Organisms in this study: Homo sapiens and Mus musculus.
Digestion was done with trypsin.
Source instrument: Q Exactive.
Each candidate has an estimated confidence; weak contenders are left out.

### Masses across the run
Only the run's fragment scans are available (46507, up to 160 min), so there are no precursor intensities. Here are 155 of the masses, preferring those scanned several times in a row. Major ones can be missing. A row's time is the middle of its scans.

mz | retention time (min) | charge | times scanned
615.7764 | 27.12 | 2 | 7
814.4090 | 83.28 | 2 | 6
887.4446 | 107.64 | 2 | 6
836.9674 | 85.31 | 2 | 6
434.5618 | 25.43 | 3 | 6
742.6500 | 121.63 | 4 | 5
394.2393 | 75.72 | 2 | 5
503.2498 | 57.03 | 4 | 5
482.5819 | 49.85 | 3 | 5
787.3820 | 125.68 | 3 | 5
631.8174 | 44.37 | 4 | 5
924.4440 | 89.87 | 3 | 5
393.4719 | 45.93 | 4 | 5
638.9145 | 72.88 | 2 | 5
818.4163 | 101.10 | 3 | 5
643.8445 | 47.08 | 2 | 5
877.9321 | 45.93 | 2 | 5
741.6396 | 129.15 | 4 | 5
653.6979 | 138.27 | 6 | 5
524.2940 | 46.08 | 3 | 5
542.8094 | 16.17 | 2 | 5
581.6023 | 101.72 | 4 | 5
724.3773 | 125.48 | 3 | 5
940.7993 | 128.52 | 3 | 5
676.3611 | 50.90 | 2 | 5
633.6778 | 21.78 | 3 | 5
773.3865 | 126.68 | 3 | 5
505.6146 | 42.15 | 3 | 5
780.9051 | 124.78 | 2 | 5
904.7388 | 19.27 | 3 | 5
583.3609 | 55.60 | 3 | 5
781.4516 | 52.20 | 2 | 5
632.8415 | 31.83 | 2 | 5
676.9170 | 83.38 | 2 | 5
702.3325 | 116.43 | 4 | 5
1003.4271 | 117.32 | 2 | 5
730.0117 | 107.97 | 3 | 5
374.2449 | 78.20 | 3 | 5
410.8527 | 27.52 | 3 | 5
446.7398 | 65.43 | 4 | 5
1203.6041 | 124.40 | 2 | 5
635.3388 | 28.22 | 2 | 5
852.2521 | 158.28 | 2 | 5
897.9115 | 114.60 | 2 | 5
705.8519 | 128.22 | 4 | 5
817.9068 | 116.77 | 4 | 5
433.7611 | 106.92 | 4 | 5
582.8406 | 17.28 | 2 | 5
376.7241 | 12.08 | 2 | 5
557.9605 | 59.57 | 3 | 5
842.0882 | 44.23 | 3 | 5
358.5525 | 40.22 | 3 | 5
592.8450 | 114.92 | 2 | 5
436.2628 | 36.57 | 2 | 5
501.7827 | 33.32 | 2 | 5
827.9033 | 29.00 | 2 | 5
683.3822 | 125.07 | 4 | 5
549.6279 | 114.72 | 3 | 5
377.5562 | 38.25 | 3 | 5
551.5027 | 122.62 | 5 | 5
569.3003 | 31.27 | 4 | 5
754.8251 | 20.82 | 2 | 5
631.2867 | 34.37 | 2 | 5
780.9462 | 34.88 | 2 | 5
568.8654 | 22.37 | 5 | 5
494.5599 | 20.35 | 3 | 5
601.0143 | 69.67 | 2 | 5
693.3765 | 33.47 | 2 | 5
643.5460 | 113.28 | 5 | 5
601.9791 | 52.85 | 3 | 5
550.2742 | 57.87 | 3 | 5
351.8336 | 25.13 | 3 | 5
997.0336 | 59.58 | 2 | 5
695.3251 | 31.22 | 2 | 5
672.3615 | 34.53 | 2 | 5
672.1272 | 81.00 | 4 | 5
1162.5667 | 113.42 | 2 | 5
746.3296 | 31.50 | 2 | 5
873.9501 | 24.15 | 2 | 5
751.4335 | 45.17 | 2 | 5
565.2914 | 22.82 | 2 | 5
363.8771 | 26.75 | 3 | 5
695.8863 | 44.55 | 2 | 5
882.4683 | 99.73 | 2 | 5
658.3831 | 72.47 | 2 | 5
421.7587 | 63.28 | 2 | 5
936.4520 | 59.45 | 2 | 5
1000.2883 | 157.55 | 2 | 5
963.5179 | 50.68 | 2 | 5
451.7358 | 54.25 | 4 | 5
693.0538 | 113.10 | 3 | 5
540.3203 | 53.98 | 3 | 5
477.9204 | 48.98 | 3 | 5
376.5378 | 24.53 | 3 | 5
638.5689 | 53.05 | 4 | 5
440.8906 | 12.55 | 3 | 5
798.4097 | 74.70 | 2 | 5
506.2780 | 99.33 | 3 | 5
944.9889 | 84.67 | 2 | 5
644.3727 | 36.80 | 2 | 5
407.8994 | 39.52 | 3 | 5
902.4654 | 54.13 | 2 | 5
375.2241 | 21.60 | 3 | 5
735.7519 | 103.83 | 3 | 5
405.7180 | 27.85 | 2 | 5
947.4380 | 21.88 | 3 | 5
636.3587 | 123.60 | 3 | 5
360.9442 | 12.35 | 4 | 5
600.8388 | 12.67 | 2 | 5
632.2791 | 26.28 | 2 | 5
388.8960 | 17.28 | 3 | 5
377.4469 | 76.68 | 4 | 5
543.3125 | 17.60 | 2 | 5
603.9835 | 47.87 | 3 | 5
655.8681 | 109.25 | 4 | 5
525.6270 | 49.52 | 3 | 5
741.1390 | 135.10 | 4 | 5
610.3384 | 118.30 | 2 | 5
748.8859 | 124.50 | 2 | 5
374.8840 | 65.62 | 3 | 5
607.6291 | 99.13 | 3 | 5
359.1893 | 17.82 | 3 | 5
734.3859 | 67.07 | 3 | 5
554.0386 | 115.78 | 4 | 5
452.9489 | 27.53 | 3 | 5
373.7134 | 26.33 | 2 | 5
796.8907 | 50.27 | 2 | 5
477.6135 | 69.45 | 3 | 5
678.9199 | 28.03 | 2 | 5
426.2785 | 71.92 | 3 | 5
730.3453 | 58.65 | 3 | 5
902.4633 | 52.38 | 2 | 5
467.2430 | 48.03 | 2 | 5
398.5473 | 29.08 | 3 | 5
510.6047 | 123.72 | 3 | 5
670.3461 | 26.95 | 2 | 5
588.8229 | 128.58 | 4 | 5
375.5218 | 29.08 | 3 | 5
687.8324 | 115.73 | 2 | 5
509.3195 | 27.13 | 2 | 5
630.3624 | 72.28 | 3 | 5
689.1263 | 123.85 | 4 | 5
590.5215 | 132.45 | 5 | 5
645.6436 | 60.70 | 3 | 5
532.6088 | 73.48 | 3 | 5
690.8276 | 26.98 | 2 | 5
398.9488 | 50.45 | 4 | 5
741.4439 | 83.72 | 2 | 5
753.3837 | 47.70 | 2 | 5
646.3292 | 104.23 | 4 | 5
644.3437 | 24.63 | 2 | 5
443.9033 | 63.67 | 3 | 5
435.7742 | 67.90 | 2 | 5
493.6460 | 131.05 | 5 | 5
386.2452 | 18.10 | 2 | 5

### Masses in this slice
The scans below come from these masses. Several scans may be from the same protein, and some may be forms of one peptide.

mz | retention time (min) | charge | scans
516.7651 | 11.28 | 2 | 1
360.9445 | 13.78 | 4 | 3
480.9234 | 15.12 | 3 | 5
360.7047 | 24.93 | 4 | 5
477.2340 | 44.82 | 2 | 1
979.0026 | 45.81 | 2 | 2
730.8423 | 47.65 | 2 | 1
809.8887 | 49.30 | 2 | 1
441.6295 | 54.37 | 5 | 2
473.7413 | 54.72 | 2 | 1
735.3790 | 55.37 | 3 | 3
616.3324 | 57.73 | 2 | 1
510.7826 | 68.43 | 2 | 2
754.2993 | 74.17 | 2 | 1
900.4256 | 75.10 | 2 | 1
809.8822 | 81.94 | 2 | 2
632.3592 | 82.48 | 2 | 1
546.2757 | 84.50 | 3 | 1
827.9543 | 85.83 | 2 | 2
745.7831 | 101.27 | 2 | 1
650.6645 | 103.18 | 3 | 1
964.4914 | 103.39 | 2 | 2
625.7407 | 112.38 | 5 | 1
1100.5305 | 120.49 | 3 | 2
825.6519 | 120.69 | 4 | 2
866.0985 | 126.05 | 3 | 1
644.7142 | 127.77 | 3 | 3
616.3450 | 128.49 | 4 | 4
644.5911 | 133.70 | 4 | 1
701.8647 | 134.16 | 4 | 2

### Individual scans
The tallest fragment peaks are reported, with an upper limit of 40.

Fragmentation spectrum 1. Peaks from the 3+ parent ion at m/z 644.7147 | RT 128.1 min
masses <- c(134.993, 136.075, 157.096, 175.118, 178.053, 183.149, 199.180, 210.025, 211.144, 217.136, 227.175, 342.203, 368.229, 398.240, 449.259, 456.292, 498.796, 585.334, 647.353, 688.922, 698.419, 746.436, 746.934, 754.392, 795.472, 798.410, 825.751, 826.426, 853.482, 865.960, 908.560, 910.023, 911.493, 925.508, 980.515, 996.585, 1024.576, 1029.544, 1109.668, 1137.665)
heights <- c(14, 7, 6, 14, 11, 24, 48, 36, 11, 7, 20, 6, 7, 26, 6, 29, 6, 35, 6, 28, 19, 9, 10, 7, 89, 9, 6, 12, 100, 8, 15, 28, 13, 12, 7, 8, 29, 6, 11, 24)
Ion assignments:
| m/z | ion |
|---|---|
| 175.12 | y(1)+ |
| 183.15 | int(LP-CO) |
| 199.18 | a(2)+ |
| 211.14 | int(LP) |
| 227.18 | b(2)+ |
| 342.20 | b(3)+ |
| 368.23 | y(3)-NH3+ |
| 398.24 | y(7)++ |
| 456.29 | y(4)+ |
| 585.33 | y(5)+ |
| 688.92 | y(12)++ |
| 698.42 | y(6)+ |
| 746.44 | y(13)++ |
| 746.93 | y(13)++ iso1 |
| 795.47 | y(7)+ |
| 853.48 | y(15)++ |
| 908.56 | y(8)+ |
| 910.02 | y(16)++ |
| 925.51 | b(8)+ |
| 996.59 | a(9)+ |
| 1024.58 | b(9)+ |
| 1109.67 | a(10)+ |
| 1137.67 | b(10)+ |
Possible identities:
1) LLDVDNRVVLPIEAPIR - 0.99

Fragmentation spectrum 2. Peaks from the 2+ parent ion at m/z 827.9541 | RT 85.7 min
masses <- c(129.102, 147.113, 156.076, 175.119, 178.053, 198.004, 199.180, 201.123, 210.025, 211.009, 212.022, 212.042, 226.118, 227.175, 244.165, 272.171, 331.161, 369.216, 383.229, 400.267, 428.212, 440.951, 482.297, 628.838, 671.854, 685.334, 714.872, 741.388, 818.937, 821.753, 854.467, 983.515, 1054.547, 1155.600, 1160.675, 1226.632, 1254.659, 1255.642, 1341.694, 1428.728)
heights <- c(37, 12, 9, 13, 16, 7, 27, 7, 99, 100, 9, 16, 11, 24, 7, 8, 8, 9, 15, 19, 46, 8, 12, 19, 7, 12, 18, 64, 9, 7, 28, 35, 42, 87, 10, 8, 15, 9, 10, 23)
Ion assignments:
| m/z | ion |
|---|---|
| 175.12 | y(1)+ |
| 199.18 | a(2)+ |
| 201.12 | int(LS) |
| 227.18 | b(2)+ |
| 272.17 | y(2)+ |
| 383.23 | b(4)-H2O+ |
| 400.27 | y(3)+ |
| 482.30 | b(5)-H2O+ |
| 714.87 | y(13)++ |
| 741.39 | y(6)+ |
| 854.47 | y(7)+ |
| 983.52 | y(8)+ |
| 1054.55 | y(9)+ |
| 1155.60 | y(10)+ |
| 1254.66 | y(11)+ |
| 1255.64 | b(12)+ |
| 1341.69 | y(12)+ |
| 1428.73 | y(13)+ |
Possible identities:
1) LLSSVTAELPEDKPR - 0.99

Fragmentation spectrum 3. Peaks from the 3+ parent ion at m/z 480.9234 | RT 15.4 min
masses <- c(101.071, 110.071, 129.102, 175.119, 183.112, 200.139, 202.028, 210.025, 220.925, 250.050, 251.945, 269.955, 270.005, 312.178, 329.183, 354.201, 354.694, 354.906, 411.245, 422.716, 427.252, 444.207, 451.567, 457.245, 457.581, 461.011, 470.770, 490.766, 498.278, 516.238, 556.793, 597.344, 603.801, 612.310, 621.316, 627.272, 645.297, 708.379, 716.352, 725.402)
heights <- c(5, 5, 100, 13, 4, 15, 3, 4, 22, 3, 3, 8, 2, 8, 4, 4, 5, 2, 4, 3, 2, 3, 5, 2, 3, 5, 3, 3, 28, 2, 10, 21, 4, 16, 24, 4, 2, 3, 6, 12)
Ion assignments:
| m/z | ion |
|---|---|
| 101.07 | immonium Q |
| 110.07 | immonium H |
| 175.12 | y(1)+ |
| 183.11 | b(2)-NH3+ |
| 200.14 | b(2)+ |
| 312.18 | y(2)+ |
| 329.18 | b(3)+ |
| 354.20 | y(6)-H2O++ |
| 354.69 | y(6)-NH3++ |
| 411.25 | y(3)+ |
| 422.72 | b(8)++ |
| 427.25 | y(7)++ |
| 444.21 | b(4)+ |
| 457.25 | y(12)+++ |
| 457.58 | y(12)+++ iso1 |
| 470.77 | y(8)++ |
| 490.77 | y(9)-NH3++ |
| 498.28 | y(4)+ |
| 556.79 | y(10)++ |
| 597.34 | y(5)+ |
| 612.31 | y(11)-H2O++ |
| 621.32 | y(11)++ |
| 708.38 | y(6)-NH3+ |
| 716.35 | b(7)+ |
| 725.40 | y(6)+ |
Possible identities:
1) AKEDGSKQVSVHR - 0.99

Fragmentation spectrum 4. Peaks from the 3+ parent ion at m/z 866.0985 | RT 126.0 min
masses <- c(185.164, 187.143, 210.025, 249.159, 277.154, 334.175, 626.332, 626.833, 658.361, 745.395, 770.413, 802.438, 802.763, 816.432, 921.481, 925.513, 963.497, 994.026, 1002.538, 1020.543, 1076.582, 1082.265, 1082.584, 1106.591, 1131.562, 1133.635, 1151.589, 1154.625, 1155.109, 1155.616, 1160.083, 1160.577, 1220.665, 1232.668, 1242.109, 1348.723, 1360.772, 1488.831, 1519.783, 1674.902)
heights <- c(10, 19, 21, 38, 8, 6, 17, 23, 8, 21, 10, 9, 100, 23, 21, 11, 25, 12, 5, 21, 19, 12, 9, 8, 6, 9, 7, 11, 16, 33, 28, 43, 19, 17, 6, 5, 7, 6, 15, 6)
Ion assignments:
| m/z | ion |
|---|---|
| 249.16 | a(2)+ |
| 277.15 | b(2)+ |
| 334.18 | b(3)+ |
| 658.36 | y(6)+ |
| 745.40 | y(7)+ |
| 816.43 | y(8)+ |
| 963.50 | y(9)+ |
| 1076.58 | y(10)+ |
| 1160.58 | y(22)++ |
| 1232.67 | y(12)+ |
| 1242.11 | y(23)++ |
| 1360.77 | y(13)+ |
| 1488.83 | y(14)+ |
| 1674.90 | y(15)+ |
Possible identities:
1) LYGSGDQ(deam)EAWQKGVLFASGQNLAR - 0.65
2) LYGSGDQEAWQKGVLFASGQNLAR at M+1 - 0.25
The 1 Da shift has two readings: isotope or deamidation.

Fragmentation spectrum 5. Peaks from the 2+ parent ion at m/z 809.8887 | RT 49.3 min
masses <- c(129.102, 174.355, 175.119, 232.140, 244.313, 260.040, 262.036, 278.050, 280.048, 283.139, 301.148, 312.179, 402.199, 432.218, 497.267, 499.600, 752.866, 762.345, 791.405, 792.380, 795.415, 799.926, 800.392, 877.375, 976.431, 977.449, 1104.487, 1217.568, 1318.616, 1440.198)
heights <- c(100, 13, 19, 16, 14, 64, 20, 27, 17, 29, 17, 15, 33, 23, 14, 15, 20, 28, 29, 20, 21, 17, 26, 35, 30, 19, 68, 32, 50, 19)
Ion assignments:
| m/z | ion |
|---|---|
| 175.12 | y(1)+ |
| 232.14 | y(2)+ |
| 283.14 | b(3)-H2O+ |
| 301.15 | b(3)+ |
| 402.20 | b(4)+ |
| 432.22 | y(4)+ |
| 497.27 | b(5)-H2O+ |
| 762.35 | y(7)+ |
| 877.38 | y(8)+ |
| 976.43 | y(9)+ |
| 1104.49 | y(10)+ |
| 1217.57 | y(11)+ |
| 1318.62 | y(12)+ |
Possible identities:
1) N(deam)GKTIQVDNTDAEGR - 0.90

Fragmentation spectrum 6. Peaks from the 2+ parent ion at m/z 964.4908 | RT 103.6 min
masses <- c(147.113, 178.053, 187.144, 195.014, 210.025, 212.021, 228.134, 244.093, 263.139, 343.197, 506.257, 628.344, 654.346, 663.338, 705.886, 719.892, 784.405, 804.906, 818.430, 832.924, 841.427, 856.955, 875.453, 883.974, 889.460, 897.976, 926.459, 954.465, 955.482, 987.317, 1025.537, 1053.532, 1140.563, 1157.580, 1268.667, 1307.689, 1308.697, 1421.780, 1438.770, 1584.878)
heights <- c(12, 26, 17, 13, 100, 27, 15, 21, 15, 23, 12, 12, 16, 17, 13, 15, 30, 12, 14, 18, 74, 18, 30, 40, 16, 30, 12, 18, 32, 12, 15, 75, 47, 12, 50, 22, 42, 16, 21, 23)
Ion assignments:
| m/z | ion |
|---|---|
| 228.13 | int(NI) |
| 244.09 | int(EN) |
| 263.14 | int(YV) |
| 628.34 | b(6)+ |
| 654.35 | b(12)-H2O++ |
| 663.34 | b(12)++ |
| 719.89 | b(13)++ |
| 784.41 | b(14)++ |
| 832.92 | b(15)-NH3++ |
| 841.43 | b(15)++ |
| 875.45 | y(8)+ |
| 889.46 | b(16)-NH3++ |
| 897.98 | b(16)++ |
| 954.47 | b(8)+ |
| 955.48 | parent-H2O++ |
| 1025.54 | a(9)+ |
| 1053.53 | b(9)+ |
| 1140.56 | b(10)+ |
| 1268.67 | b(11)+ |
| 1307.69 | b(12)-H2O+ |
| 1438.77 | b(13)+ |
Possible identities:
1) ISGVDRYYVSKGLENID - 0.99

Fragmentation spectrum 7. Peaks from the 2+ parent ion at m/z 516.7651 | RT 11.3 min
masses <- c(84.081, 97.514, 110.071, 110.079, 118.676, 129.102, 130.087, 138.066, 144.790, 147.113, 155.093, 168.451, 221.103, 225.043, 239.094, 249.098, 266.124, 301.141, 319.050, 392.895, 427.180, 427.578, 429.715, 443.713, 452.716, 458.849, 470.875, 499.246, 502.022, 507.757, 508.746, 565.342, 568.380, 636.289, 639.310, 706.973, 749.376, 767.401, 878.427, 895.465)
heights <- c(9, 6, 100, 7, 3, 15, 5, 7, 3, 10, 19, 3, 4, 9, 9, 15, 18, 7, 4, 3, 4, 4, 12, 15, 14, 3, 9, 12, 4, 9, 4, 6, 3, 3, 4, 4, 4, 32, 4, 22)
Ion assignments:
| m/z | ion |
|---|---|
| 84.08 | immonium K-NH3 |
| 110.07 | immonium H |
| 129.10 | y(1)-H2O+ |
| 130.09 | y(1)-NH3+ |
| 147.11 | y(1)+ |
| 249.10 | b(2)-NH3+ |
| 266.12 | b(2)+ |
| 443.71 | b(7)++ |
| 507.76 | parent-H2O++ |
| 565.34 | y(4)+ |
| 767.40 | y(6)+ |
| 878.43 | y(7)-NH3+ |
| 895.47 | y(7)+ |
Possible identities:
1) HQSDRYVK - 0.99

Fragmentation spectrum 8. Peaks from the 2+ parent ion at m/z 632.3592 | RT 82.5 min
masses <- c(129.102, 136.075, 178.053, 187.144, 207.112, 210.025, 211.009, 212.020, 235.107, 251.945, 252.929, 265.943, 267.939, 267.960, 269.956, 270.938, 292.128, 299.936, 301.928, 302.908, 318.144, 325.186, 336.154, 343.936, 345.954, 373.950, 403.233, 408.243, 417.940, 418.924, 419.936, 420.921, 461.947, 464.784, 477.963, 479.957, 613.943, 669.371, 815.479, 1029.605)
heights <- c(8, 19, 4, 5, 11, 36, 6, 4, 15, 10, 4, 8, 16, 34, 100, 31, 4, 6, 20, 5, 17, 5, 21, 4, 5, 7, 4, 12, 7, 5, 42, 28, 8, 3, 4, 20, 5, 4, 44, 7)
Ion assignments:
| m/z | ion |
|---|---|
| 129.10 | y(1)-H2O+ |
| 136.08 | immonium Y |
| 207.11 | a(2)+ |
| 235.11 | b(2)+ |
| 318.14 | b(3)-H2O+ |
| 325.19 | int(LPN) |
| 336.15 | b(3)+ |
| 408.24 | y(7)++ |
| 464.78 | y(8)++ |
| 669.37 | int(PNIMK(me)A) |
| 815.48 | y(7)+ |
| 1029.61 | y(9)+ |
Possible identities:
1) YATLPNIMK(me)AK - 0.35

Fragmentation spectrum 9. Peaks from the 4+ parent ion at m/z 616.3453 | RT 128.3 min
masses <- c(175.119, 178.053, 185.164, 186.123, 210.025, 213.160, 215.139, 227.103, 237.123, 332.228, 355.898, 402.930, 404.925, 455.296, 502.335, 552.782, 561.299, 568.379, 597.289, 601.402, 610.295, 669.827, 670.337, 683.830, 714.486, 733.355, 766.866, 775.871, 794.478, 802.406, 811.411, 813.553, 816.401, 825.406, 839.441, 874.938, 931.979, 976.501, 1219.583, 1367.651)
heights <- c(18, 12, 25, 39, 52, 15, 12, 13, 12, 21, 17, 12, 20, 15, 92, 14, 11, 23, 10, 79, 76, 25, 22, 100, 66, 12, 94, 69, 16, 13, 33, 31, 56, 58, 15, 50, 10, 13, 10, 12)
Ion assignments:
| m/z | ion |
|---|---|
| 185.16 | int(VL-CO) |
| 186.12 | int(GK) |
| 213.16 | int(VL) |
| 332.23 | y(3)+ |
| 502.34 | y(5)+ |
| 552.78 | b(9)++ |
| 601.40 | y(6)+ |
| 610.30 | b(10)++ |
| 683.83 | b(11)++ |
| 714.49 | y(7)+ |
| 766.87 | b(13)-H2O++ |
| 775.87 | b(13)++ |
| 813.55 | y(8)+ |
| 816.40 | b(14)-H2O++ |
| 825.41 | b(14)++ |
| 839.44 | b(7)+ |
| 874.94 | b(15)++ |
| 976.50 | b(8)+ |
| 1219.58 | b(10)+ |
Possible identities:
1) TRTFYGLHQDFPSVVLVGLGKK - 0.99

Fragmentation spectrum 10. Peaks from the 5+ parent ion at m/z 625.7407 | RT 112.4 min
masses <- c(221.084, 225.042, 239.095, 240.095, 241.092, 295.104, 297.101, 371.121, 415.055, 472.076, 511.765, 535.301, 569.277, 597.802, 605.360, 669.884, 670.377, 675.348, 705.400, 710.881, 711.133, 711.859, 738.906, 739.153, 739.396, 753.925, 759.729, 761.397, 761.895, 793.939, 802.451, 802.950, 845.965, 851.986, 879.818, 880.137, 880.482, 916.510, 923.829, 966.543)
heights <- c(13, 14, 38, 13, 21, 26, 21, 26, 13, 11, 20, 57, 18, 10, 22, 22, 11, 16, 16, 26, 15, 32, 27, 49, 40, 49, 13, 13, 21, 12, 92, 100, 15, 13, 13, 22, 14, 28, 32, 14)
Ion assignments:
| m/z | ion |
|---|---|
| 535.30 | y(15)+++ |
| 597.80 | b(12)++ |
| 605.36 | y(11)++ |
| 669.88 | y(12)++ |
| 705.40 | y(13)++ |
| 711.86 | b(14)++ |
| 753.93 | y(14)++ |
| 761.40 | b(15)++ |
| 761.90 | b(15)++ iso1 |
| 793.94 | y(15)-NH3++ |
| 802.45 | y(15)++ |
| 802.95 | y(15)++ iso1 |
| 851.99 | y(16)++ |
| 879.82 | y(25)+++ |
| 916.51 | y(17)++ |
Possible identities:
1) TALAMGADRGIHVEVPPAEAERLGPLQVAR - 0.90

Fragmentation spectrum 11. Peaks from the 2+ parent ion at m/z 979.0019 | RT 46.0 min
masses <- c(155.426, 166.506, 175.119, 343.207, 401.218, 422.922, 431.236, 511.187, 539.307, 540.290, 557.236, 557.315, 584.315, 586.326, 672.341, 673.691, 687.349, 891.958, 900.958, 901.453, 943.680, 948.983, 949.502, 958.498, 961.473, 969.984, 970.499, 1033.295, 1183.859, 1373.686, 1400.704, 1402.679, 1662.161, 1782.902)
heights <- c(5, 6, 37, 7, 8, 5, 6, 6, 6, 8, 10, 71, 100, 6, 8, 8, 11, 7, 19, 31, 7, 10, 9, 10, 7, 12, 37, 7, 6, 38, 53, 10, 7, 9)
Ion assignments:
| m/z | ion |
|---|---|
| 175.12 | y(1)+ |
| 539.31 | y(4)-H2O+ |
| 540.29 | y(4)-NH3+ |
| 557.32 | y(4)+ |
| 584.32 | b(5)+ |
| 672.34 | y(5)+ |
| 687.35 | y(11)++ |
| 891.96 | b(15)++ |
| 970.50 | parent-NH3++ |
| 1373.69 | y(11)+ |
| 1400.70 | b(12)+ |
| 1782.90 | b(15)+ |
Possible identities:
1) LARQDPQLHPEDPERR - 0.90

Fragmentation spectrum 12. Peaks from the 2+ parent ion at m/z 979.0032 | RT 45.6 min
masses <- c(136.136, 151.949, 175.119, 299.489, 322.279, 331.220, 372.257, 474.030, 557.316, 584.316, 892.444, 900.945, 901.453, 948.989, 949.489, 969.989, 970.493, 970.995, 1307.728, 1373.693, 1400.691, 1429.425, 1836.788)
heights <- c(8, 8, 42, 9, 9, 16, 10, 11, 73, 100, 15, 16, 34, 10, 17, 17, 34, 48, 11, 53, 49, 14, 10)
Same precursor as scan 11 and at about the same time. Recurring here: scan 11's b(5)+, b(12)+, y(1)+, y(4)+ and y(11)+.
Ion assignments:
| m/z | ion |
|---|---|
| 175.12 | y(1)+ |
| 331.22 | y(2)+ |
| 557.32 | y(4)+ |
| 584.32 | b(5)+ |
| 970.49 | parent-NH3++ |
| 971.00 | parent-NH3++ iso1 |
| 1373.69 | y(11)+ |
| 1400.69 | b(12)+ |
Possible identities:
1) LARQDPQLHPEDPERR - 0.90

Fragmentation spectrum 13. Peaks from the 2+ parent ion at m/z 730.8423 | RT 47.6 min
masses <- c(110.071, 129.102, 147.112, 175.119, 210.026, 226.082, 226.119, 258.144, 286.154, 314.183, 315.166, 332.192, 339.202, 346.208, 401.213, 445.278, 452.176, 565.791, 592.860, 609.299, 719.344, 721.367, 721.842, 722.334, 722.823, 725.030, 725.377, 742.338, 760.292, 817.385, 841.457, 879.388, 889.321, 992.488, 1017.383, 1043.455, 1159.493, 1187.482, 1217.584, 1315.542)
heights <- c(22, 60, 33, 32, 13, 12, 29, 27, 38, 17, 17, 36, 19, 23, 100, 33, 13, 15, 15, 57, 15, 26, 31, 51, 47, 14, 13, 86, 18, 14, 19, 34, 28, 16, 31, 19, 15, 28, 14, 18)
Ion assignments:
| m/z | ion |
|---|---|
| 110.07 | immonium H |
| 175.12 | y(1)+ |
| 226.08 | b(2)-H2O+ |
| 226.12 | int(PQ) |
| 286.15 | y(2)-H2O+ |
| 339.20 | int(PQL) |
| 401.21 | y(3)+ |
| 452.18 | b(4)-NH3+ |
| 609.30 | y(10)++ |
| 719.34 | b(6)+ |
| 721.84 | parent-H2O++ |
| 722.33 | parent-NH3++ |
| 742.34 | y(6)+ |
| 879.39 | y(7)+ |
| 992.49 | y(8)+ |
| 1043.46 | b(9)-NH3+ |
| 1217.58 | y(10)+ |
Possible identities:
1) QDPQLHPEDPER - 0.99

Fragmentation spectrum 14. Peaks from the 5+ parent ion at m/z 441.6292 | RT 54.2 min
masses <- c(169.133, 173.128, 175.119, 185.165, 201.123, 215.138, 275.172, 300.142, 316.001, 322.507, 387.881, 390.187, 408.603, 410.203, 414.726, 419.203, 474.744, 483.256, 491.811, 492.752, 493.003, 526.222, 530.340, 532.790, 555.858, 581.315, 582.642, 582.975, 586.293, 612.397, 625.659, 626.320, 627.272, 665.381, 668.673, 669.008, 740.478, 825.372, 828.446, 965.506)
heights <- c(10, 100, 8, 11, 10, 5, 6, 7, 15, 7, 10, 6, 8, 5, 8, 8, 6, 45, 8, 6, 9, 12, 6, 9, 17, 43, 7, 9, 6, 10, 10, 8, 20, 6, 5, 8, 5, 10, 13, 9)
Ion assignments:
| m/z | ion |
|---|---|
| 173.13 | a(2)+ |
| 201.12 | b(2)+ |
| 275.17 | y(3)+ |
| 322.51 | y(8)+++ |
| 387.88 | y(10)+++ |
| 414.73 | y(7)++ |
| 474.74 | y(8)-NH3++ |
| 483.26 | y(8)++ |
| 532.79 | y(9)++ |
| 581.32 | y(10)++ |
| 582.64 | y(15)+++ |
| 582.98 | y(15)+++ iso1 |
| 625.66 | y(16)+++ |
| 665.38 | y(6)+ |
| 668.67 | y(17)+++ |
| 669.01 | y(17)+++ iso1 |
| 828.45 | y(7)+ |
| 965.51 | y(8)+ |
Possible identities:
1) SLEEERTPTPVHYRPHGAK - 0.99

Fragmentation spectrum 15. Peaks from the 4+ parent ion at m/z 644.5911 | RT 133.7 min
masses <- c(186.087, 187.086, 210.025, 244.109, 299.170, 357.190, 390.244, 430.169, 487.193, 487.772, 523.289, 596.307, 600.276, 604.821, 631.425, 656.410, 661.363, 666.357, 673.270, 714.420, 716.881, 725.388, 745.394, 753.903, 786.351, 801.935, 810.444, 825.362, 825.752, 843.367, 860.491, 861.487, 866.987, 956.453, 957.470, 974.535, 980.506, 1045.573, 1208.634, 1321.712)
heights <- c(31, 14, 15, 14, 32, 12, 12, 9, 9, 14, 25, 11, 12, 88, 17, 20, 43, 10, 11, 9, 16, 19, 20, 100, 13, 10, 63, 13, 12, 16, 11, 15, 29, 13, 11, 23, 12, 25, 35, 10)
Ion assignments:
| m/z | ion |
|---|---|
| 186.09 | int(GQ) |
| 244.11 | int(WG) |
| 299.17 | int(LGQ) |
| 357.19 | b(3)+ |
| 390.24 | y(3)+ |
| 430.17 | int(WGGE) |
| 487.77 | y(8)++ |
| 523.29 | y(9)++ |
| 596.31 | y(10)-NH3++ |
| 600.28 | b(6)+ |
| 604.82 | y(10)++ |
| 631.43 | y(5)+ |
| 661.36 | y(11)++ |
| 716.88 | y(12)-NH3++ |
| 725.39 | y(12)++ |
| 745.39 | y(13)-NH3++ |
| 753.90 | y(13)++ |
| 801.94 | y(14)-NH3++ |
| 810.44 | y(14)++ |
| 825.36 | b(8)-H2O+ |
| 843.37 | b(8)+ |
| 860.49 | y(7)+ |
| 866.99 | y(15)++ |
| 956.45 | b(9)+ |
| 974.54 | y(8)+ |
| 1045.57 | y(9)+ |
| 1208.63 | y(10)+ |
| 1321.71 | y(11)+ |
Possible identities:
1) GLWGGEGWILGQIYANNDKLSKR - 0.99

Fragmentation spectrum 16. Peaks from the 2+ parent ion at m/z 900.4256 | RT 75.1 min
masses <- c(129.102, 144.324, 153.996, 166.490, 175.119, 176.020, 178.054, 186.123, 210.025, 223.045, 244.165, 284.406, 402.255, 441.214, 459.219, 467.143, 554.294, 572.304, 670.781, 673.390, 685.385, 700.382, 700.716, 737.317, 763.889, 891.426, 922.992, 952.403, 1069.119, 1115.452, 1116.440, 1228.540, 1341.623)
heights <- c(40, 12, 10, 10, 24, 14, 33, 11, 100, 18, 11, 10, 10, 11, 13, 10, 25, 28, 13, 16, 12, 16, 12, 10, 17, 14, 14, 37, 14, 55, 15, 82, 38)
Ion assignments:
| m/z | ion |
|---|---|
| 175.12 | y(1)+ |
| 186.12 | int(GK) |
| 441.21 | b(5)-H2O+ |
| 459.22 | b(5)+ |
| 554.29 | b(6)-H2O+ |
| 572.30 | b(6)+ |
| 685.39 | b(7)+ |
| 737.32 | y(6)+ |
| 891.43 | parent-H2O++ |
| 952.40 | y(8)+ |
| 1115.45 | y(9)+ |
| 1228.54 | y(10)+ |
| 1341.62 | y(11)+ |
Possible identities:
1) TGDGKILYSQC(cam)GDVMR - 0.90

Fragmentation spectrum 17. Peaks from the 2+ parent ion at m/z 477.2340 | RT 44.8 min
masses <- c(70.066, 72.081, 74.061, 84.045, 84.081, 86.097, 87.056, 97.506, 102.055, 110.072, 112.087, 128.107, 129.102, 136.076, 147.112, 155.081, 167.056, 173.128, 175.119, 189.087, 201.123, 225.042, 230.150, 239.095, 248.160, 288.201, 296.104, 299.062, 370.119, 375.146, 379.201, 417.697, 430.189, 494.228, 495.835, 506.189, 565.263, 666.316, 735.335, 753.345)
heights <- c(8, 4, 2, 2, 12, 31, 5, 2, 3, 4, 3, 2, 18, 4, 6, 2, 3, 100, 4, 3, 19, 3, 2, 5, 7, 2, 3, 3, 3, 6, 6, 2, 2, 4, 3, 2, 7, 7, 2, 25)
Ion assignments:
| m/z | ion |
|---|---|
| 74.06 | immonium T |
| 84.08 | immonium K-NH3 |
| 86.10 | immonium L/I |
| 129.10 | y(1)-H2O+ |
| 147.11 | y(1)+ |
| 173.13 | a(2)+ |
| 189.09 | int(ST) |
| 201.12 | b(2)+ |
| 230.15 | y(2)-H2O+ |
| 248.16 | y(2)+ |
| 379.20 | y(3)+ |
| 494.23 | y(4)+ |
| 565.26 | y(5)+ |
| 666.32 | y(6)+ |
| 735.34 | y(7)-H2O+ |
| 753.35 | y(7)+ |
Possible identities:
1) SLSTADMTK - 0.99

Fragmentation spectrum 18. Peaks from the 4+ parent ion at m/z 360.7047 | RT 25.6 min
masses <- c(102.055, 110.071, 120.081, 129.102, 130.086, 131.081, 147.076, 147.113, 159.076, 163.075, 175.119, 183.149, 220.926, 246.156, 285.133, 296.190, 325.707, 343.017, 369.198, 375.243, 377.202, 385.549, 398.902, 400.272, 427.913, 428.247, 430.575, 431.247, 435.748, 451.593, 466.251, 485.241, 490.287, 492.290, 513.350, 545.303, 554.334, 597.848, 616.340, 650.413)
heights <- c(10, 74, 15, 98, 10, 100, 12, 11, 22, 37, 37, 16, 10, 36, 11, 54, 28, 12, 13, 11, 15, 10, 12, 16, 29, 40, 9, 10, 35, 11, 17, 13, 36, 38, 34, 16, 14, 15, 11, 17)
Ion assignments:
| m/z | ion |
|---|---|
| 102.06 | immonium E |
| 110.07 | immonium H |
| 129.10 | y(1)-H2O+ |
| 130.09 | y(1)-NH3+ |
| 131.08 | a(2)+ |
| 147.11 | y(1)+ |
| 159.08 | b(2)+ |
| 325.71 | y(5)++ |
| 375.24 | y(6)++ |
| 398.90 | y(10)+++ |
| 400.27 | y(3)+ |
| 427.91 | y(11)+++ |
| 428.25 | y(11)+++ iso1 |
| 431.25 | y(7)-NH3++ |
| 451.59 | y(12)+++ |
| 490.29 | y(8)++ |
| 513.35 | y(4)+ |
| 554.33 | y(9)++ |
| 597.85 | y(10)++ |
| 650.41 | y(5)+ |
Possible identities:
1) SASSKTEVHIRPK - 0.99

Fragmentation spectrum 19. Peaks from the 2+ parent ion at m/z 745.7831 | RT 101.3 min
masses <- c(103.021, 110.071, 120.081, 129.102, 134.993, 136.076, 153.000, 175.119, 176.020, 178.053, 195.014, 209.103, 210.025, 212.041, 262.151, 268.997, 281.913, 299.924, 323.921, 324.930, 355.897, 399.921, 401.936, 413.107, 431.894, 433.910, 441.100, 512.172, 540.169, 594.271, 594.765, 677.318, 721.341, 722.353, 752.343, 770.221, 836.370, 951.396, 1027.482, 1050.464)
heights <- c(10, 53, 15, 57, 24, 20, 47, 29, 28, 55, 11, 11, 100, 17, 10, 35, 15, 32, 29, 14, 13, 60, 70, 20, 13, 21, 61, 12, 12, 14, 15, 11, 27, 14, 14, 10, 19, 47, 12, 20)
Ion assignments:
| m/z | ion |
|---|---|
| 110.07 | immonium H |
| 175.12 | y(1)+ |
| 262.15 | y(2)+ |
| 413.11 | a(3)+ |
| 441.10 | b(3)+ |
| 512.17 | a(4)+ |
| 540.17 | b(4)+ |
| 594.27 | y(9)++ |
| 721.34 | y(5)+ |
| 770.22 | b(6)+ |
| 836.37 | y(6)+ |
| 951.40 | y(7)+ |
| 1050.46 | y(8)+ |
Possible identities:
1) C(pyrocam)C(cam)HVDDWC(cam)LSR - 0.90

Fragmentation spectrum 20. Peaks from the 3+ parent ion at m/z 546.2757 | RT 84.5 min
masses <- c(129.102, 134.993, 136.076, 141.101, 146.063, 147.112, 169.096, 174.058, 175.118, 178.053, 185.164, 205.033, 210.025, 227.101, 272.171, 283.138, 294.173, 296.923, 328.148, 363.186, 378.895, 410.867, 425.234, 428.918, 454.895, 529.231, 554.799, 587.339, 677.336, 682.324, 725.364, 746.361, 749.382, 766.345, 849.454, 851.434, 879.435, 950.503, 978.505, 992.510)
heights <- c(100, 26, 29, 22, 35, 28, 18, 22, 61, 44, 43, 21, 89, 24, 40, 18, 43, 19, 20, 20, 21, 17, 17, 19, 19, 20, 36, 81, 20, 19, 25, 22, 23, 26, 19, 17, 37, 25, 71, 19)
Ion assignments:
| m/z | ion |
|---|---|
| 136.08 | immonium Y |
| 175.12 | y(1)+ |
| 529.23 | b(5)+ |
| 554.80 | y(8)++ |
| 682.32 | b(11)++ |
| 746.36 | y(11)-NH3++ |
Possible identities:
1) GAERDLYRDTWVR - 0.90

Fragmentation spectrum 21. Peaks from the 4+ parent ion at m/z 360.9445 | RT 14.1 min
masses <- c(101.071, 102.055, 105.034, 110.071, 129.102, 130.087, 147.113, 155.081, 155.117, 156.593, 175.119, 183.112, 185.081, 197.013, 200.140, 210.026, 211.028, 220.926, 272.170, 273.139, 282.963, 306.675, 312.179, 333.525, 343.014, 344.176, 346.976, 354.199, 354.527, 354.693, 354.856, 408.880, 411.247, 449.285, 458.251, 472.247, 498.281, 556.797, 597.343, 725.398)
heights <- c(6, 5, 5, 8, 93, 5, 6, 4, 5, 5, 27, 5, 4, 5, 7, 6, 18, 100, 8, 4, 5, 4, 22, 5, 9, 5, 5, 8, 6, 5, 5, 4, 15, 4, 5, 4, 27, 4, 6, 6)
Same neutral mass as scan 3, at another charge. Shared peaks include that scan's b(2)+, y(1)+, y(2)+, y(3)+, y(4)+, y(5)+, y(6)+ and y(10)++.
Ion assignments:
| m/z | ion |
|---|---|
| 101.07 | immonium Q |
| 102.06 | immonium E |
| 110.07 | immonium H |
| 156.59 | y(2)++ |
| 175.12 | y(1)+ |
| 183.11 | b(2)-NH3+ |
| 200.14 | b(2)+ |
| 312.18 | y(2)+ |
| 344.18 | b(10)+++ |
| 354.20 | y(6)-H2O++ |
| 354.69 | y(6)-NH3++ |
| 411.25 | y(3)+ |
| 472.25 | b(9)++ |
| 498.28 | y(4)+ |
| 556.80 | y(10)++ |
| 597.34 | y(5)+ |
| 725.40 | y(6)+ |
Possible identities:
1) AKEDGSKQVSVHR - 0.99

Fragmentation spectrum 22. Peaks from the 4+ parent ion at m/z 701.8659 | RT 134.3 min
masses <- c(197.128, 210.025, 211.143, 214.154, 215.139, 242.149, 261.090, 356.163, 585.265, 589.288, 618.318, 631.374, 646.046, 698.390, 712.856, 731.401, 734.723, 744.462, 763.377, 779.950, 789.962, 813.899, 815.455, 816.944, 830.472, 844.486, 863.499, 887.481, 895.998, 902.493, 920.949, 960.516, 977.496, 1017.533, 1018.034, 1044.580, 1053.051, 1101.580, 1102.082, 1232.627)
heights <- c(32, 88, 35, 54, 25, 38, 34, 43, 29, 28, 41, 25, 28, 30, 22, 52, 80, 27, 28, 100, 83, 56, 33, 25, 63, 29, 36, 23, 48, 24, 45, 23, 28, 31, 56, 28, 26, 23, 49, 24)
Ion assignments:
| m/z | ion |
|---|---|
| 214.15 | a(2)+ |
| 242.15 | b(2)+ |
| 356.16 | b(3)-NH3+ |
| 585.27 | b(5)-H2O+ |
| 631.37 | y(5)+ |
| 734.72 | y(19)+++ |
| 744.46 | y(6)+ |
| 779.95 | y(13)++ |
| 830.47 | y(14)++ |
| 887.48 | y(15)-NH3++ |
| 896.00 | y(15)++ |
| 960.52 | y(16)++ |
| 1017.53 | y(17)++ |
| 1018.03 | y(17)++ iso1 |
| 1053.05 | y(18)++ |
| 1101.58 | y(19)++ |
| 1102.08 | y(19)++ iso1 |
Possible identities:
1) QLMETPANEMTPTRFAEIIEKNLK - 0.90

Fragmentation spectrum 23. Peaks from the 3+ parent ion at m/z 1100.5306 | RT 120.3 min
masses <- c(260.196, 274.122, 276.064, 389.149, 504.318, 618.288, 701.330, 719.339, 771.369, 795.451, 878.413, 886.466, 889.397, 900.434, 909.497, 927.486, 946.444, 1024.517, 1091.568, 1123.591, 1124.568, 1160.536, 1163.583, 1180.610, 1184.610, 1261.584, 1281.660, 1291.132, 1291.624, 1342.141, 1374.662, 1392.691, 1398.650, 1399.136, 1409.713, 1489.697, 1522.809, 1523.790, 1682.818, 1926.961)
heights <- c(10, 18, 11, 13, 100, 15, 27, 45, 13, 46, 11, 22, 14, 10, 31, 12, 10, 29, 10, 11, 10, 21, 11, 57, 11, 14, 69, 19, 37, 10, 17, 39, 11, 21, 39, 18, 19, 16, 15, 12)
Ion assignments:
| m/z | ion |
|---|---|
| 260.20 | y(2)+ |
| 274.12 | b(2)+ |
| 276.06 | int(C(cam)D) |
| 389.15 | b(3)+ |
| 504.32 | y(4)+ |
| 618.29 | b(5)+ |
| 701.33 | b(6)-H2O+ |
| 719.34 | b(6)+ |
| 795.45 | y(7)+ |
| 889.40 | b(15)++ |
| 909.50 | y(8)+ |
| 1024.52 | y(9)+ |
| 1123.59 | y(10)+ |
| 1160.54 | b(10)+ |
| 1180.61 | y(11)+ |
| 1261.58 | b(11)+ |
| 1281.66 | y(12)+ |
| 1291.13 | y(23)++ |
| 1291.62 | y(23)++ iso1 |
| 1374.66 | b(12)+ |
| 1392.69 | y(13)-NH3+ |
| 1398.65 | b(25)++ |
| 1409.71 | y(13)+ |
| 1489.70 | b(13)+ |
| 1522.81 | y(14)+ |
| 1682.82 | y(15)+ |
Possible identities:
1) LC(cam)DKTTPTGWTLDQC(cam)IQTGVDNPGHPFIK - 0.99

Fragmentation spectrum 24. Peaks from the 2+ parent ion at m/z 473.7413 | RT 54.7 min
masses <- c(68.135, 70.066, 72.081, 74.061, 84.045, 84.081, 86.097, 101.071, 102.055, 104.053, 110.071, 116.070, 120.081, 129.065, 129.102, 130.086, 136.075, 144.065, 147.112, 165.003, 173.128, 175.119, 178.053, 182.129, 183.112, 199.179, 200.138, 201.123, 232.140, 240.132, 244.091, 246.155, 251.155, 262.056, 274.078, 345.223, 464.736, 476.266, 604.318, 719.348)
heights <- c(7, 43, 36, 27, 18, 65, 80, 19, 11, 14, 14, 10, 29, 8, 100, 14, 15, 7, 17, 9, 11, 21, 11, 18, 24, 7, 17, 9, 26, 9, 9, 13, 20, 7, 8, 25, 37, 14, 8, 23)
Ion assignments:
| m/z | ion |
|---|---|
| 72.08 | immonium V |
| 84.05 | immonium Q-NH3 |
| 86.10 | immonium L/I |
| 101.07 | a(1)+ |
| 104.05 | immonium M |
| 175.12 | y(1)+ |
| 200.14 | a(2)+ |
| 232.14 | y(2)+ |
| 345.22 | y(3)+ |
| 464.74 | parent-H2O++ |
| 476.27 | y(4)+ |
| 604.32 | y(5)+ |
| 719.35 | y(6)+ |
Possible identities:
1) QVDQMLGR - 0.99

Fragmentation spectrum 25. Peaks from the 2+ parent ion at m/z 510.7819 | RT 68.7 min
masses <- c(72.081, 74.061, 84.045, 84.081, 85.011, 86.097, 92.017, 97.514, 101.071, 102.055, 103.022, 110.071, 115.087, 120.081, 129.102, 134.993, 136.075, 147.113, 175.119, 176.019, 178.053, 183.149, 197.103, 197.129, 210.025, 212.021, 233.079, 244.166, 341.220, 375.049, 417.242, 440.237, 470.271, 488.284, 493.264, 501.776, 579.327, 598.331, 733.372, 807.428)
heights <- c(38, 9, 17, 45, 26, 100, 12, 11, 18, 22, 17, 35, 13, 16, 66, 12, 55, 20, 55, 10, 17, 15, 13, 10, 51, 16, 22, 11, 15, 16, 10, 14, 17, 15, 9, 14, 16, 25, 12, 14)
Ion assignments:
| m/z | ion |
|---|---|
| 86.10 | immonium L/I |
| 136.08 | immonium Y |
| 175.12 | y(1)+ |
| 197.10 | b(2)-NH3+ |
| 501.78 | parent-H2O++ |
| 579.33 | y(5)+ |
| 733.37 | b(7)+ |
| 807.43 | y(7)+ |
Possible identities:
1) GRDLGAYLR - 0.98

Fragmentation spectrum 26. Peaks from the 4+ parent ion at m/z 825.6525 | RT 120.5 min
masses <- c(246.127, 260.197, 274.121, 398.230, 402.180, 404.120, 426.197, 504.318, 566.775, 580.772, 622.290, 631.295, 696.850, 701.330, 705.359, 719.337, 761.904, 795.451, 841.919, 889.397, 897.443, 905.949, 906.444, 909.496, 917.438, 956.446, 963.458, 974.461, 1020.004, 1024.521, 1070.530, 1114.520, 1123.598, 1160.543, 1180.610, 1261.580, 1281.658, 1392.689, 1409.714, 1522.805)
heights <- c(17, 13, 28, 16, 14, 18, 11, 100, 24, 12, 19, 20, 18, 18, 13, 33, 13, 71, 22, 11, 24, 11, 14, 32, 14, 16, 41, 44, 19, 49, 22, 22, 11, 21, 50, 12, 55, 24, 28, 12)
The same neutral mass as scan 23, at another charge and at about the same time. Shared peaks include that scan's y(7)+, y(8)+, y(9)+, y(10)+, y(11)+, y(12)+, y(13)+ and y(14)+.
Ion assignments:
| m/z | ion |
|---|---|
| 246.13 | a(2)+ |
| 260.20 | y(2)+ |
| 274.12 | b(2)+ |
| 398.23 | y(7)++ |
| 402.18 | int(QC(cam)I) |
| 404.12 | int(DQC(cam)) |
| 426.20 | int(VDNP) |
| 504.32 | y(4)+ |
| 580.77 | b(10)++ |
| 622.29 | b(11)-H2O++ |
| 631.30 | b(11)++ |
| 696.85 | y(13)-NH3++ |
| 701.33 | b(6)-H2O+ |
| 705.36 | y(13)++ |
| 719.34 | b(6)+ |
| 761.90 | y(14)++ |
| 795.45 | y(7)+ |
| 841.92 | y(15)++ |
| 889.40 | b(15)++ |
| 897.44 | y(16)-NH3++ |
| 905.95 | y(16)++ |
| 906.44 | y(16)++ iso1 |
| 909.50 | y(8)+ |
| 917.44 | b(8)+ |
| 956.45 | b(9)-H2O+ |
| 963.46 | y(17)++ |
| 974.46 | b(9)+ |
| 1020.00 | y(18)++ |
| 1024.52 | y(9)+ |
| 1070.53 | y(19)++ |
| 1123.60 | y(10)+ |
| 1160.54 | b(10)+ |
| 1180.61 | y(11)+ |
| 1261.58 | b(11)+ |
| 1281.66 | y(12)+ |
| 1392.69 | y(13)-NH3+ |
| 1409.71 | y(13)+ |
| 1522.81 | y(14)+ |
Possible identities:
1) LC(cam)DKTTPTGWTLDQC(cam)IQTGVDNPGHPFIK - 0.99

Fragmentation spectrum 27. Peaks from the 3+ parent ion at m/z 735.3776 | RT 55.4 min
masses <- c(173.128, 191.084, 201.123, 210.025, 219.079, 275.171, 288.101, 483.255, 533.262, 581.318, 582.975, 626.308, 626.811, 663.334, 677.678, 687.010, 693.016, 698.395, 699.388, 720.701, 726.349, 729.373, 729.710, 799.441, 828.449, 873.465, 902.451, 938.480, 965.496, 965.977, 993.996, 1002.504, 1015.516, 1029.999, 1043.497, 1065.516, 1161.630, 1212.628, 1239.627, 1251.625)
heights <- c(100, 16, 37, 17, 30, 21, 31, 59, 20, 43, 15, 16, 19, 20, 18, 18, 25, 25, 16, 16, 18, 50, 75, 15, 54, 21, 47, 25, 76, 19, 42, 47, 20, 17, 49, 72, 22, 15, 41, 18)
The same neutral mass as scan 14, in a different charge state. The peaks in common include that scan's b(2)+, y(3)+, y(7)+, y(8)+, y(8)++ and y(10)++.
Ion assignments:
| m/z | ion |
|---|---|
| 173.13 | a(2)+ |
| 201.12 | b(2)+ |
| 275.17 | y(3)+ |
| 483.26 | y(8)++ |
| 581.32 | y(10)++ |
| 726.35 | b(6)-H2O+ |
| 729.37 | parent-H2O+++ |
| 729.71 | parent-NH3+++ |
| 828.45 | y(7)+ |
| 873.47 | y(15)++ |
| 965.50 | y(8)+ |
| 994.00 | b(17)++ |
| 1002.50 | y(17)++ |
| 1043.50 | b(9)+ |
| 1161.63 | y(10)+ |
| 1239.63 | b(11)+ |
Possible identities:
1) SLEEERTPTPVHYRPHGAK - 0.90

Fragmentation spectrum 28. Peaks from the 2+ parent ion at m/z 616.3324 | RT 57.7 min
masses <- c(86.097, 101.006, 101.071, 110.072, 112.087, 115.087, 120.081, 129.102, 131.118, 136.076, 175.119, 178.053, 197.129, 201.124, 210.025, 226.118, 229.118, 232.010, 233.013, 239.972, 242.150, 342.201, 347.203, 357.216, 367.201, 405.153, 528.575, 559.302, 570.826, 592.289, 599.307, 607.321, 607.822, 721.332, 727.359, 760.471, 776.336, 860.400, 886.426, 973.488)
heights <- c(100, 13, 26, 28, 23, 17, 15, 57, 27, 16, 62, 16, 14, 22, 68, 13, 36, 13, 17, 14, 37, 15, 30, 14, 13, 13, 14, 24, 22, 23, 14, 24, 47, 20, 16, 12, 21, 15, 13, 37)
Ion assignments:
| m/z | ion |
|---|---|
| 86.10 | immonium L/I |
| 101.07 | immonium Q |
| 112.09 | immonium R-NH3 |
| 175.12 | y(1)+ |
| 242.15 | b(2)+ |
| 405.15 | y(3)-NH3+ |
| 592.29 | y(5)+ |
| 607.32 | parent-H2O++ |
| 607.82 | parent-NH3++ |
| 721.33 | y(6)+ |
| 860.40 | y(7)-NH3+ |
| 973.49 | y(8)-NH3+ |
Possible identities:
1) LQLREGIC(cam)SR - 0.90

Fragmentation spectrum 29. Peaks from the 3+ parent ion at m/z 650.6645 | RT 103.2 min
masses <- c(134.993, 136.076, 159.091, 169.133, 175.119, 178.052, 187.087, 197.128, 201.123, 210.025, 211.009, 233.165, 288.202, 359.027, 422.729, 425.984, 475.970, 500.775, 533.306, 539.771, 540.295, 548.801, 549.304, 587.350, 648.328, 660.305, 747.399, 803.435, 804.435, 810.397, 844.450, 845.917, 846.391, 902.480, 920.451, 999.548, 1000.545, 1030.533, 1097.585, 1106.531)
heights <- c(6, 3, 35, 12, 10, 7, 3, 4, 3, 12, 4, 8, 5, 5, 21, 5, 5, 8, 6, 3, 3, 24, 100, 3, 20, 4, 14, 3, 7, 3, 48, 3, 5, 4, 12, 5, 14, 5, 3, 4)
Ion assignments:
| m/z | ion |
|---|---|
| 159.09 | immonium W |
| 169.13 | int(PV-CO) |
| 175.12 | y(1)+ |
| 197.13 | int(PV) |
| 233.17 | a(2)+ |
| 422.73 | y(7)++ |
| 533.31 | y(4)+ |
| 648.33 | y(5)+ |
| 747.40 | y(6)+ |
| 844.45 | y(7)+ |
| 920.45 | b(7)+ |
| 1030.53 | y(8)+ |
| 1106.53 | b(8)+ |
Possible identities:
1) FLKLC(cam)EEWPVDETKR - 0.90

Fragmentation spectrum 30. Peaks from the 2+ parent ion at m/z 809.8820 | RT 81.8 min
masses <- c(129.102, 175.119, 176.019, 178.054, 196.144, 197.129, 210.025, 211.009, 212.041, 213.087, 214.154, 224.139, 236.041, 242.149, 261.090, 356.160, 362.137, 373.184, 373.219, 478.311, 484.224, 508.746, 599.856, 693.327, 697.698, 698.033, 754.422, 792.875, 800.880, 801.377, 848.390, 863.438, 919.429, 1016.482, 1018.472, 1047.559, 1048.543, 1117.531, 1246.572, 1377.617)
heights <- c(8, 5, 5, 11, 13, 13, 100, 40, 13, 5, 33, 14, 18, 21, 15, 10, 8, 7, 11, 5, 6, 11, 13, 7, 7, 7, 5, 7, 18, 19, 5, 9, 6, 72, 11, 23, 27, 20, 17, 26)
Ion assignments:
| m/z | ion |
|---|---|
| 175.12 | y(1)+ |
| 214.15 | a(2)+ |
| 224.14 | b(2)-H2O+ |
| 242.15 | b(2)+ |
| 261.09 | int(ME) |
| 356.16 | b(3)-NH3+ |
| 362.14 | int(MET) |
| 373.22 | y(3)+ |
| 484.22 | b(4)-H2O+ |
| 508.75 | y(9)++ |
| 800.88 | parent-H2O++ |
| 801.38 | parent-NH3++ |
| 848.39 | y(7)+ |
| 919.43 | y(8)+ |
| 1016.48 | y(9)+ |
| 1117.53 | y(10)+ |
| 1246.57 | y(11)+ |
| 1377.62 | y(12)+ |
Possible identities:
1) QLMETPANEMTPTR - 0.99

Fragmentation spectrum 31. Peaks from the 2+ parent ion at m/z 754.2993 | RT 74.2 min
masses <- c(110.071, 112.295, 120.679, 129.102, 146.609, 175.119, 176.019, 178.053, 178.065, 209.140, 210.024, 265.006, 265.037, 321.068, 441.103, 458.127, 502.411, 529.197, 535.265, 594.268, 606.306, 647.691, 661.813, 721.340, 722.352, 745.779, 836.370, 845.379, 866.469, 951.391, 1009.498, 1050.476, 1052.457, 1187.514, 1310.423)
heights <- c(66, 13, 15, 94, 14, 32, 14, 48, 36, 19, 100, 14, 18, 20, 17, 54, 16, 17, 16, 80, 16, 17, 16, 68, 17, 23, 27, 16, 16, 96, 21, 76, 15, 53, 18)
Relative to scan 19, this peptide measures about 17.03 Da heavier. Recurring here: scan 19's y(1)+, y(5)+, y(6)+, y(7)+, y(8)+ and y(9)++. Moved by the same mass: scan 19's b(3)+ to 458.13.
Ion assignments:
| m/z | ion |
|---|---|
| 110.07 | immonium H |
| 175.12 | y(1)+ |
| 321.07 | b(2)+ |
| 458.13 | b(3)+ |
| 535.27 | y(4)+ |
| 594.27 | y(9)++ |
| 721.34 | y(5)+ |
| 745.78 | parent-NH3++ |
| 836.37 | y(6)+ |
| 951.39 | y(7)+ |
| 1050.48 | y(8)+ |
| 1187.51 | y(9)+ |
Possible identities:
1) C(cam)C(cam)HVDDWC(cam)LSR - 0.99

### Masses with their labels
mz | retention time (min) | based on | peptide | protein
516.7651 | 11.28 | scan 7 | HQSDRYVK | RPL32 (or a close relative)
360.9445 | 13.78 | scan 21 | AKEDGSKQVSVHR | TIMM21
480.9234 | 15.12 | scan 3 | AKEDGSKQVSVHR | TIMM21
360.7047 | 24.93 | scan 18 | SASSKTEVHIRPK | LAP3
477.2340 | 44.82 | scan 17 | SLSTADMTK | LAP3
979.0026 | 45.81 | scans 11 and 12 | LARQDPQLHPEDPERR | MRPL28
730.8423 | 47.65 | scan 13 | QDPQLHPEDPER | MRPL28
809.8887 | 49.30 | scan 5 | N(deam)GKTIQVDNTDAEGR | LAP3
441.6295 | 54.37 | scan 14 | SLEEERTPTPVHYRPHGAK | MRPL28
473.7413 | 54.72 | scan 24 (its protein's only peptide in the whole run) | QVDQMLGR | CEP128 (rests on one peptide)
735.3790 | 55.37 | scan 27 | SLEEERTPTPVHYRPHGAK | MRPL28
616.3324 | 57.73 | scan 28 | LQLREGIC(cam)SR | MRPL28
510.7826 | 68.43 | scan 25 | GRDLGAYLR | UQCC2
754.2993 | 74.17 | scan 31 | C(cam)C(cam)HVDDWC(cam)LSR | DMAC2
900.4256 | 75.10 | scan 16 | TGDGKILYSQC(cam)GDVMR | MYL6
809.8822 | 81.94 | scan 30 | QLMETPANEMTPTR | LAP3
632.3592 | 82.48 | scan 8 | YATLPNIMK(me)AK (only a guess) | ETFB, if the peptide is right
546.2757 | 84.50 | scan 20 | GAERDLYRDTWVR | MTFP1
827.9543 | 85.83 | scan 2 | LLSSVTAELPEDKPR | QTRT2
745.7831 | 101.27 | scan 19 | C(pyrocam)C(cam)HVDDWC(cam)LSR | DMAC2
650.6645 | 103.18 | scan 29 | FLKLC(cam)EEWPVDETKR | UQCC2
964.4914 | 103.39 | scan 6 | ISGVDRYYVSKGLENID | NDUFA1
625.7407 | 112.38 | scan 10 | TALAMGADRGIHVEVPPAEAERLGPLQVAR | ETFB
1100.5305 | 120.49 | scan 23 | LC(cam)DKTTPTGWTLDQC(cam)IQTGVDNPGHPFIK | CKMT1A (or a close relative)
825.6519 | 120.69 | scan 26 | LC(cam)DKTTPTGWTLDQC(cam)IQTGVDNPGHPFIK | CKMT1A (or a close relative)
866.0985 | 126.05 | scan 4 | LYGSGDQ(deam)EAWQKGVLFASGQNLAR (uncertain) | LAP3
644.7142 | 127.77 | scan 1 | LLDVDNRVVLPIEAPIR | MT-CO2
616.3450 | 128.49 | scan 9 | TRTFYGLHQDFPSVVLVGLGKK | LAP3
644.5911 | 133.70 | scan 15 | GLWGGEGWILGQIYANNDKLSKR | MRPL28
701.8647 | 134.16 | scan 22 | QLMETPANEMTPTRFAEIIEKNLK | LAP3

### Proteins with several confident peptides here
- Scans 4, 5, 9, 17, 18, 22 and 30: 7 peptides of Cytosol aminopeptidase (LAP3, P28838). These scans cover residues 26-34, 83-104, 177-237 and 354-368 of its 519 residues.
- Scans 11, 12, 13, 14, 15, 27 and 28: 5 peptides of Large ribosomal subunit protein bL28m (MRPL28, Q13084). These scans cover residues 14-23, 31-49, 78-100 and 169-184 of its 256 residues.
- Scans 25 and 29: 2 peptides of Ubiquinol-cytochrome c reductase complex assembly factor 2 (UQCC2, Q9BRT2). These scans cover residues 9-32 of its 126 residues.